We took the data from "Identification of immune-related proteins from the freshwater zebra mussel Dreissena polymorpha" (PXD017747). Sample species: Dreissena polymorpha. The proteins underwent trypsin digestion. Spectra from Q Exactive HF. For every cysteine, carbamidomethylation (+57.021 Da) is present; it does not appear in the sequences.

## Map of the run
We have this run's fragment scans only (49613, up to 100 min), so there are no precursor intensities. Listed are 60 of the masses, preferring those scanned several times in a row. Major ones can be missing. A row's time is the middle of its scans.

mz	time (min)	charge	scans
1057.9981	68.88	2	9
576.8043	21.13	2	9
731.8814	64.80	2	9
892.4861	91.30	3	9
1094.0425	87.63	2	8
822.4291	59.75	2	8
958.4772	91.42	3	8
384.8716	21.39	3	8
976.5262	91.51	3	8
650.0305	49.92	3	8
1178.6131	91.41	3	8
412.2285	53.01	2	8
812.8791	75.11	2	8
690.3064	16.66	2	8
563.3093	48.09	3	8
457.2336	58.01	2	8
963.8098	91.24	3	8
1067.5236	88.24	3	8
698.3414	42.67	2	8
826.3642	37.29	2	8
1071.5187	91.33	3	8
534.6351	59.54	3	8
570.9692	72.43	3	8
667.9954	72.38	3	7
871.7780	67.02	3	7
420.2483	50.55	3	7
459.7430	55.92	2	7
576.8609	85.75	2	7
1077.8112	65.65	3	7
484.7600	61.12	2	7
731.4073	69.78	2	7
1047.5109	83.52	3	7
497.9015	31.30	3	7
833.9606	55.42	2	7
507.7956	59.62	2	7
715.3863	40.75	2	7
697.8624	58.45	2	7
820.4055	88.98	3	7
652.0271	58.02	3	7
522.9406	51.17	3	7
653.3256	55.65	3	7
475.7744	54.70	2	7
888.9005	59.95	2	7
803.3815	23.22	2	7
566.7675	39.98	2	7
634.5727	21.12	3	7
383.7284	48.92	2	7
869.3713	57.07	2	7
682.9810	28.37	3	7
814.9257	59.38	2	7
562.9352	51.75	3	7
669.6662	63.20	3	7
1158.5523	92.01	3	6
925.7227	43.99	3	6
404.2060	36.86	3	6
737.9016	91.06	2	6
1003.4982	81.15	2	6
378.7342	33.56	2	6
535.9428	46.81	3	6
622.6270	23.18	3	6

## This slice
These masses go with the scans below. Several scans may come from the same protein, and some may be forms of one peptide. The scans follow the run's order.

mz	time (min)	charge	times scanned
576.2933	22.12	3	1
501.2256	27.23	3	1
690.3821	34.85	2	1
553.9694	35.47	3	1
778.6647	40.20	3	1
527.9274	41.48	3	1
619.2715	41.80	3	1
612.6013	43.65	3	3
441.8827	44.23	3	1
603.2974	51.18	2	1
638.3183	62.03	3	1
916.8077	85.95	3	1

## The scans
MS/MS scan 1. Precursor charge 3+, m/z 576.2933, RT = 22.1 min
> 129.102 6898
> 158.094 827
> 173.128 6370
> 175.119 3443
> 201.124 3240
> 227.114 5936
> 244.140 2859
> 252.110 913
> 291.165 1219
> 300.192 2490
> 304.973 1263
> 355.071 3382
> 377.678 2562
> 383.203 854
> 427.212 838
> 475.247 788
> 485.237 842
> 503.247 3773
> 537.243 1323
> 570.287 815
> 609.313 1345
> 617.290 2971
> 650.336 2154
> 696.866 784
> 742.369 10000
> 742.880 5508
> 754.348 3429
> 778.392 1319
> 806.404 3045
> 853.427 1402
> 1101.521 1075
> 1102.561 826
Suggested sequence: SRPERPPEQITTCR, probability 99%
Peak labels: y_12++ = 742.369; b_2-NH3 = 227.114; y_1 = 175.119; b_2 = 244.140; y_5 = 650.336; b_5-NH3 = 609.313; y_4 = 537.243; y_6 = 778.392; y_9 = 1101.521; internal RPE = 383.203; y_1-NH3 = 158.094; parent-H2O+++ = 570.287; b_8++ = 475.247; b_12++ = 696.866
Probable second peptide in the scan: SIVVHNPDGSK [z=2] - b_2 = 201.124; y_3 = 291.165; b_3 = 300.192; y_5 = 503.247; y_6 = 617.290; y_7 = 754.348

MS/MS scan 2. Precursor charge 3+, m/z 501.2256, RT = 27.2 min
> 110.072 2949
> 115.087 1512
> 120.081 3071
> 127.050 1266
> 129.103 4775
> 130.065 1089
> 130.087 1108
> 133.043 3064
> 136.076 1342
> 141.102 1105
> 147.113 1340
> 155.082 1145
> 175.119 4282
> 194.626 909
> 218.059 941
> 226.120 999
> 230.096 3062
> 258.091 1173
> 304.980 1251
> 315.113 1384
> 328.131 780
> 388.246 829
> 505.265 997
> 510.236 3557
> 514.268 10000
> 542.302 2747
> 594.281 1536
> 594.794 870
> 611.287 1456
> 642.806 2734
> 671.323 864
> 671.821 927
Suggested sequence: CGPCPAGLEGDGRR, probability 90%
Peak labels: y_10++ = 514.268; y_1 = 175.119; a_1 = 133.043; internal PC-CO = 230.096; y_12++ = 642.806; y_11++ = 594.281; b_3 = 315.113; internal PC = 258.091; internal GP = 155.082; internal PAG = 226.120; y_10-H2O++ = 505.265; b_2 = 218.059; y_13++ 13C = 671.821; y_3++ = 194.626; y_13++ = 671.323; y_3 = 388.246

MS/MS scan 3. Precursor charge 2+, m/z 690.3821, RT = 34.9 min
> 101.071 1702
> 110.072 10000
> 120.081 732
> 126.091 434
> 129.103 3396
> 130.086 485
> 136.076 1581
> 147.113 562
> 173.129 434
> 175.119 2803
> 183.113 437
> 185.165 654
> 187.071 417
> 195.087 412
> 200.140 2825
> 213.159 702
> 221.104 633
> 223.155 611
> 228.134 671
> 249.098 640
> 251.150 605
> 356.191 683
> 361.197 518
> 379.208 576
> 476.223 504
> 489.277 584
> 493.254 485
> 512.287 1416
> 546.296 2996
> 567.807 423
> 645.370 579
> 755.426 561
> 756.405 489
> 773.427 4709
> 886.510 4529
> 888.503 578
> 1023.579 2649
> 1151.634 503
Suggested sequence: NLQHLQVGTNVR at M+1, probability 99%
Peak labels: immonium H = 110.072; y_7 = 773.427; y_8 = 886.510; y_5 = 546.296; a_2 = 200.140; y_1 = 175.119; y_9 = 1023.579; immonium Q = 101.071; y_9++ = 512.287; b_3 = 356.191; b_2 = 228.134; internal HL-CO = 223.155; internal HL = 251.150; y_4 = 489.277; y_6 = 645.370; internal LQH = 379.208; y_7-H2O = 755.426; b_4-NH3 = 476.223; y_10 = 1151.634; y_7-NH3 = 756.405; b_4 = 493.254; y_10-NH3++ = 567.807

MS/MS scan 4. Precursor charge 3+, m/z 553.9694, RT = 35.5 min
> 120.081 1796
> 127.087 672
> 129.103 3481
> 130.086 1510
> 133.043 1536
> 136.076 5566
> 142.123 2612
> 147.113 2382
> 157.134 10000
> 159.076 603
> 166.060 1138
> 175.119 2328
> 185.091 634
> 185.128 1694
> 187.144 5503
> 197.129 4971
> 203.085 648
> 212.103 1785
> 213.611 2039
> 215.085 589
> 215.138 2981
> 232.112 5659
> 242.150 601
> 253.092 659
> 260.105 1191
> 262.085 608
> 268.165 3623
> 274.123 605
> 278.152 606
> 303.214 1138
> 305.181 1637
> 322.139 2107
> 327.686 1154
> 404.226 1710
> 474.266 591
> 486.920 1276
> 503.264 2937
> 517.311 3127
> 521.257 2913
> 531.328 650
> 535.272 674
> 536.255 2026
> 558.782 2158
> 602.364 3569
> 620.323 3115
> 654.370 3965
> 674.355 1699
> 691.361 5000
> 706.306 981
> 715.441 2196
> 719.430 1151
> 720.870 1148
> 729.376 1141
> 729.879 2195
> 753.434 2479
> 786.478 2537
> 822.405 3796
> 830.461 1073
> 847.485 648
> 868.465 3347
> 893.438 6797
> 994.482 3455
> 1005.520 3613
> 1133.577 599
Suggested sequence: AIQTLQHDVHLQTR, probability 99%
Peak labels: a_2 = 157.134; y_5 = 654.370; y_8 = 1005.520; y_7 = 868.465; y_4 = 517.311; b_11-NH3++ = 620.323; y_8++ = 503.264; y_6 = 753.434; y_1 = 175.119; y_12-NH3++ = 729.879; y_9-NH3++ = 558.782; y_3 = 404.226; y_11++ = 674.355; b_2 = 185.128; y_5++ = 327.686; y_12-H2O++ = 729.376; y_9 = 1133.577

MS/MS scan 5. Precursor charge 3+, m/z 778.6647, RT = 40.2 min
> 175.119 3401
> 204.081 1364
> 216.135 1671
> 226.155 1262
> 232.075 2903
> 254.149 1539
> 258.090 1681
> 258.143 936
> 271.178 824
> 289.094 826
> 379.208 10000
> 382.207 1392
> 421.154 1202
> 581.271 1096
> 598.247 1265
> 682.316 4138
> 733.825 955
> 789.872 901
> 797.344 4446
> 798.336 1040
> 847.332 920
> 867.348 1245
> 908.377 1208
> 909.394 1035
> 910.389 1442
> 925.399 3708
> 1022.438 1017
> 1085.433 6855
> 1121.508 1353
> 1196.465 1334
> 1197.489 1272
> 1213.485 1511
Suggested sequence: CASKPCYPGVQCQDTSDGFR at M+1, probability 99%
Peak labels: y_3 = 379.208; y_9 = 1085.433; y_7 = 797.344; y_6 = 682.316; y_8 = 925.399; y_1 = 175.119; b_2 = 232.075; internal PC = 258.090; internal SK = 216.135; internal PGV = 254.149; y_10 = 1213.485; internal PGVQ = 382.207; a_2 = 204.081; y_10-NH3 = 1196.465; y_10-H2O++ = 598.247; internal KP = 226.155; b_7 = 867.348; y_8-NH3 = 908.377; internal PCY = 421.154; y_5 = 581.271; y_13++ = 733.825; internal QC = 289.094

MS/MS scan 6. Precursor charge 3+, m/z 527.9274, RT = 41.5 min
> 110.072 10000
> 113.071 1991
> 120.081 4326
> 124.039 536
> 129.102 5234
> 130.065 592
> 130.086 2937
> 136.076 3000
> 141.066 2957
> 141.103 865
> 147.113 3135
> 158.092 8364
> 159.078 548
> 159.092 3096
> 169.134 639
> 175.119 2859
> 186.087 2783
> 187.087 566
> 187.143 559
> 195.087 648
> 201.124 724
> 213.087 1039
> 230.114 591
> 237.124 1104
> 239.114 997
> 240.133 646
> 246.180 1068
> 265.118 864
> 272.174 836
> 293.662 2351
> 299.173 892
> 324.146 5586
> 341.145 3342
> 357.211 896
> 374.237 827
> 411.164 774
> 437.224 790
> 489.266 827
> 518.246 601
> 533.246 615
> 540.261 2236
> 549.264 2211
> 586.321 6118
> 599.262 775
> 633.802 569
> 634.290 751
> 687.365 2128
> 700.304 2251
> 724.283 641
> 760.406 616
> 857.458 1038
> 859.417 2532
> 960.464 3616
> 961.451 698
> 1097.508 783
Suggested sequence: NALWHTGDTPDQVK, probability 99%
Peak labels: immonium H = 110.072; a_2 = 158.092; y_5 = 586.321; internal WH = 324.146; y_1-H2O = 129.102; y_9 = 960.464; internal PDQ = 341.145; y_1 = 147.113; immonium W = 159.092; internal TG-H2O = 141.066; y_1-NH3 = 130.086; b_2 = 186.087; y_8 = 859.417; y_5++ = 293.662; y_10-H2O++ = 540.261; y_10++ = 549.264; y_6 = 687.365; y_2 = 246.180; internal PD = 213.087; internal HT = 239.114; y_3-NH3 = 357.211; b_3 = 299.173; y_3 = 374.237; y_4 = 489.266; y_10 = 1097.508; internal HTGD = 411.164; internal TG = 159.078

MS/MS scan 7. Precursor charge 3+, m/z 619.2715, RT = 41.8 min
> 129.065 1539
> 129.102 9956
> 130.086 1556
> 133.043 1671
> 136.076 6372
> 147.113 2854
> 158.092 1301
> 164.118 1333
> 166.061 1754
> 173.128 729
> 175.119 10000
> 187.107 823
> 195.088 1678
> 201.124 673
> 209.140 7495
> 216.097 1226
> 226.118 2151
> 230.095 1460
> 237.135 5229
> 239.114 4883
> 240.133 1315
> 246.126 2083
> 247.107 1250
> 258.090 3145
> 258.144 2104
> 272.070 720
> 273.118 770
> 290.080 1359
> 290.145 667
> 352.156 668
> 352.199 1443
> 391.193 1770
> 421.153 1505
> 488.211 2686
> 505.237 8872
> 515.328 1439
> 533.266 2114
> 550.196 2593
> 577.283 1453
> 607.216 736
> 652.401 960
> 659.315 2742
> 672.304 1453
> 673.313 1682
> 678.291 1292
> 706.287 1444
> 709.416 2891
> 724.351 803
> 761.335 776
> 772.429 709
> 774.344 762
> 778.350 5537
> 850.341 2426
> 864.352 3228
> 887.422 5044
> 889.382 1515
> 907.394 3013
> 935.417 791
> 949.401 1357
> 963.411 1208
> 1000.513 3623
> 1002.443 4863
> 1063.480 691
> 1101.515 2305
Suggested sequence: DKPCYEGVECINTDR, probability 98%
Peak labels: y_1 = 175.119; y_4 = 505.237; immonium Y = 136.076; y_6 = 778.350; y_7 = 907.394; y_4-NH3 = 488.211; internal PCYE = 550.196; b_7 = 850.341; b_2-H2O = 226.118; y_3 = 391.193; immonium C(cam) = 133.043; y_7-H2O = 889.382; internal PCY = 421.153; internal PCYEGV = 706.287; b_8 = 949.401; y_1-NH3 = 158.092; y_11++ = 678.291; y_2-NH3 = 273.118; internal PCYEG = 607.216; y_9 = 1063.480; y_2 = 290.145
Probable second peptide in the scan: HVDYFSDVEK [z=2] - y_1 = 147.113; b_2 = 237.135; y_5 = 577.283; y_6 = 724.351; b_7 = 864.352; y_8 = 1002.443; y_9 = 1101.515

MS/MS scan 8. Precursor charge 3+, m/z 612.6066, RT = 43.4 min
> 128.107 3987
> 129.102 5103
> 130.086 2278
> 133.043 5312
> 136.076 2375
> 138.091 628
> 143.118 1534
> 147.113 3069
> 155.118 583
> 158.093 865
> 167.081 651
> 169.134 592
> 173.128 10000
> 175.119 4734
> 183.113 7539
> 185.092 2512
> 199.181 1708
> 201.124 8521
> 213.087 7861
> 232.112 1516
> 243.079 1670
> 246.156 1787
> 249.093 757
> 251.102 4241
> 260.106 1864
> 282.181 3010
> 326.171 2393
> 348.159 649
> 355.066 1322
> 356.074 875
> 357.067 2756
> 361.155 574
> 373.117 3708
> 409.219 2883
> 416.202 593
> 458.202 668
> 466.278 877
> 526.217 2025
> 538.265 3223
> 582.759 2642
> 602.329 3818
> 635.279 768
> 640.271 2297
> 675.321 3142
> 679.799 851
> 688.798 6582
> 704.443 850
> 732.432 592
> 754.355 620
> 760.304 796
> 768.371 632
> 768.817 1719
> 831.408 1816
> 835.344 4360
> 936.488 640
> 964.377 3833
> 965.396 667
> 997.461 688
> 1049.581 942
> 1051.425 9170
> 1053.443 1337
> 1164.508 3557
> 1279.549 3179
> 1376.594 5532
Suggested sequence: VTVCPDLSECHEYAR, probability 99%
Peak labels: a_2 = 173.128; y_8 = 1051.425; b_2 = 201.124; internal PD = 213.087; b_2-H2O = 183.113; y_11++ = 688.798; y_11 = 1376.594; immonium C(cam) = 133.043; y_1 = 175.119; y_6 = 835.344; internal CPD = 373.117; y_9 = 1164.508; y_4 = 538.265; y_10 = 1279.549; y_5 = 675.321; b_3-H2O = 282.181; y_3 = 409.219; y_9++ = 582.759; internal PD-CO = 185.092; internal PDL = 326.171; immonium Y = 136.076; y_10++ = 640.271; y_8++ = 526.217; internal VC = 260.106; y_2 = 246.156; y_12++ = 768.817; internal VC-CO = 232.112; y_1-NH3 = 158.093; y_11-H2O++ = 679.799; y_12-NH3++ = 760.304; internal TVC = 361.155

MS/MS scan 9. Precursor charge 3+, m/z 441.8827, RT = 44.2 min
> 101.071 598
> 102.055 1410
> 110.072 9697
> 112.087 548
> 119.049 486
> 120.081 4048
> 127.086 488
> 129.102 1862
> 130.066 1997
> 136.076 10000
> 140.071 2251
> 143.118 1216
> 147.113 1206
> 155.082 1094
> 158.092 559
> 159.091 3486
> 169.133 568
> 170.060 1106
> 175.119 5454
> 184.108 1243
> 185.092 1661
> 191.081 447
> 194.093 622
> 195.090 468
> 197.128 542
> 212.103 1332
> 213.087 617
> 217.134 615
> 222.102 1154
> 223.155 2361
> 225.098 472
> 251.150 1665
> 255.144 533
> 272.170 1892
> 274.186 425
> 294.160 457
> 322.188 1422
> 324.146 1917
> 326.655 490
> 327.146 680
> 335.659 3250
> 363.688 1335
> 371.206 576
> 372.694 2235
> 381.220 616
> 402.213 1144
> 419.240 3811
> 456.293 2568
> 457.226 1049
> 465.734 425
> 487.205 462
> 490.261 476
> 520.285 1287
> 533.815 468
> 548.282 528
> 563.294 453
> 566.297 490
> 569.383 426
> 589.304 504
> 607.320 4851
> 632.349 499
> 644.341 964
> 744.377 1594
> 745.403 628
Suggested sequence: QTYWHSTPFR at M+1, probability 99%
Peak labels: immonium Y = 136.076; immonium H = 110.072; y_1 = 175.119; y_5 = 607.320; immonium F = 120.081; y_3 = 419.240; immonium W = 159.091; y_6++ = 372.694; internal WH = 324.146; y_6 = 744.377; y_2 = 322.188; y_6-H2O++ = 363.688; b_2-H2O = 212.103; y_4 = 520.285; y_3-NH3 = 402.213; b_2-NH3 = 213.087; a_1 = 101.071; y_1-NH3 = 158.092; immonium R-NH3 = 112.087; y_5-H2O = 589.304; internal HS = 225.098; y_7++ = 465.734

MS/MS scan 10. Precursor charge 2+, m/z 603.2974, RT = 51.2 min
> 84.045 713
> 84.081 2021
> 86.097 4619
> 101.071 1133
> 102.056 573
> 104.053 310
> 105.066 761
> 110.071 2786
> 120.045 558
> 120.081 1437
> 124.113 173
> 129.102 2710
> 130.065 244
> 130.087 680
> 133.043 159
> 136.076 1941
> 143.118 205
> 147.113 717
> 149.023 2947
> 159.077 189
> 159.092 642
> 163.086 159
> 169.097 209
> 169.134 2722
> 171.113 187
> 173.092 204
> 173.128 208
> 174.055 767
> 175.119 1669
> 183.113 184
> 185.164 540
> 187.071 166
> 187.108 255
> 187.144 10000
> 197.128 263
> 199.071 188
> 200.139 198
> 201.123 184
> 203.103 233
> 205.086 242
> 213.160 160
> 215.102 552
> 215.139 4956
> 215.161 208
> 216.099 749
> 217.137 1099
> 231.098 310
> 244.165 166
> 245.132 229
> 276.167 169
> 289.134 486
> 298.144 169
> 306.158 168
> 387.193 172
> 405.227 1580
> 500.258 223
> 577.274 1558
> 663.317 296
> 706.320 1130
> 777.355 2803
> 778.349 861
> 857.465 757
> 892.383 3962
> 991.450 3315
Suggested sequence: TLVDAEGDVMR, probability 99%
Peak labels: a_2 = 187.144; b_2 = 215.139; immonium L/I = 86.097; y_8 = 892.383; y_9 = 991.450; y_7 = 777.355; y_1 = 175.119; y_3 = 405.227; y_5 = 577.274; y_6 = 706.320; immonium E-H2O = 84.045; immonium E = 102.056; internal VD = 215.102; internal LV-CO = 185.164; y_2-NH3 = 289.134; immonium M = 104.053; b_2-H2O = 197.128; internal VD-CO = 187.108; internal DA-CO = 159.077; y_2 = 306.158; internal DA = 187.071; internal LV = 213.160

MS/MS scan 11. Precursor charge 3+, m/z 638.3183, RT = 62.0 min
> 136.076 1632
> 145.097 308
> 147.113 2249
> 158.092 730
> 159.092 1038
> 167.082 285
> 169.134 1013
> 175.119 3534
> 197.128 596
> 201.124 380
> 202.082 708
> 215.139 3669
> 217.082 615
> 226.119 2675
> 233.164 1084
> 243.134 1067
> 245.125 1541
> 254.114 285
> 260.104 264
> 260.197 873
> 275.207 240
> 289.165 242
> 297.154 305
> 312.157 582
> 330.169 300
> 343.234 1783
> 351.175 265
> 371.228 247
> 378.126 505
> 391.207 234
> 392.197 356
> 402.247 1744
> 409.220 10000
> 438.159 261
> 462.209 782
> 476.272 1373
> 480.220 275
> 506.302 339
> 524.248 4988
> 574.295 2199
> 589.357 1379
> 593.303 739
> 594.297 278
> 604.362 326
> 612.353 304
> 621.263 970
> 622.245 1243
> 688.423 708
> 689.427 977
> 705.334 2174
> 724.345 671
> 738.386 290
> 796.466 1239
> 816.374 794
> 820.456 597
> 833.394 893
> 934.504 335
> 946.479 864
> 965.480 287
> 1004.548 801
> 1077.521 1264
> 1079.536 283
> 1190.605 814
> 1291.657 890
Suggested sequence: LEPGSHTIMLQMGDLNR at M+1, probability 99%
Peak labels: a_2 = 215.139; y_1 = 175.119; y_5 = 574.295; y_6 = 705.334; y_3 = 402.247; y_9 = 1077.521; b_2 = 243.134; y_7 = 833.394; y_11 = 1291.657; y_8 = 946.479; y_10 = 1190.605; y_7-NH3 = 816.374; internal PGSHTI = 593.303; y_1-NH3 = 158.092; internal PGSHT = 480.220; internal QM = 260.104; y_2 = 289.165

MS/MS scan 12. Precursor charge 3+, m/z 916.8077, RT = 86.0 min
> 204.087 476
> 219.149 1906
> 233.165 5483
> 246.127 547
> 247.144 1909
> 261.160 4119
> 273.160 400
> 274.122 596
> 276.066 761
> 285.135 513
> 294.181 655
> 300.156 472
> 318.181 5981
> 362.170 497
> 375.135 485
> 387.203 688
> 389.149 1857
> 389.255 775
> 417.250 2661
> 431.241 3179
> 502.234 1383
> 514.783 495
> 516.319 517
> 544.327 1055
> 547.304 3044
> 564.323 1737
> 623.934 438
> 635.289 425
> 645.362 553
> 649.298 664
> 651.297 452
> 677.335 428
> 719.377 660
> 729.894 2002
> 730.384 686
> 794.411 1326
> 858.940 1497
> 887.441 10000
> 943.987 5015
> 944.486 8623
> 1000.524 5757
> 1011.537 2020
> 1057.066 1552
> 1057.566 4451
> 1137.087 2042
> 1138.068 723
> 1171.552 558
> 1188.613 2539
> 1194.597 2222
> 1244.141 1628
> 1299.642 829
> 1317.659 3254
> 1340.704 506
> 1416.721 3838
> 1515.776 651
Suggested sequence: LFVDCILIGEETTEVPIRDALMGR at M+1, probability 99%
Peak labels: y_16++ = 887.441; y_17++ 13C = 944.486; y_18++ = 1000.524; a_2 = 233.165; y_17++ = 943.987; y_19++ 13C = 1057.566; b_2 = 261.160; y_23++ = 1317.659; y_5 = 547.304; y_21++ = 1194.597; y_20++ = 1137.087; y_9-NH3 = 1011.537; y_13++ = 729.894; internal FV = 247.144; internal FV-CO = 219.149; internal DCI = 389.149; y_10++ = 564.323; y_22++ = 1244.141; y_19++ = 1057.066; y_15++ = 858.940; internal DCIL = 502.234; y_14++ = 794.411; internal DC = 276.066; internal CI = 274.122; internal CI-CO = 246.127; y_12-NH3 = 1340.704; internal FVD = 362.170; y_9++ = 514.783; internal VDC = 375.135; internal IGE = 300.156; b_5 = 635.289

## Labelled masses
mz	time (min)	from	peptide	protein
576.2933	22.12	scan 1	SRPERPPEQITTCR	Thrombospondin (A0A9D4QLI8)
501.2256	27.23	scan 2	CGPCPAGLEGDGRR	Thrombospondin (A0A9D4QLI8)
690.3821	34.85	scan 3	NLQHLQVGTNVR at M+1	Thrombospondin (A0A9D4QLI8)
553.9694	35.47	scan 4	AIQTLQHDVHLQTR	Thrombospondin (A0A9D4QLI8)
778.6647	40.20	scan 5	CASKPCYPGVQCQDTSDGFR at M+1	Thrombospondin (A0A9D4QLI8)
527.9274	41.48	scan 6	NALWHTGDTPDQVK	Thrombospondin (A0A9D4QLI8)
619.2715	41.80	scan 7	DKPCYEGVECINTDR	Thrombospondin (A0A9D4QLI8)
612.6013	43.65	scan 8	VTVCPDLSECHEYAR	Thrombospondin (A0A9D4QLI8)
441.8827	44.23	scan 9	QTYWHSTPFR at M+1	Thrombospondin (A0A9D4QLI8)
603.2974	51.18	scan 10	TLVDAEGDVMR	methylmalonate-semialdehyde dehydrogenase (CoA acylating) (A0A9D4L5R8)
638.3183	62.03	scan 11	LEPGSHTIMLQMGDLNR at M+1	Thrombospondin (A0A9D4QLI8)
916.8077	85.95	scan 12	LFVDCILIGEETTEVPIRDALMGR at M+1	Thrombospondin (A0A9D4QLI8)

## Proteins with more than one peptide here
- Scans 1, 2, 3, 4, 5, 6, 7, 8, 9, 11 and 12: 11 peptides of Thrombospondin (DPMN_108994, A0A9D4QLI8). These scans cover residues 78-94, 101-124, 172-183, 219-232, 249-277, 321-334, 344-363, 481-495, 872-881 and 905-918 of its 1062 residues.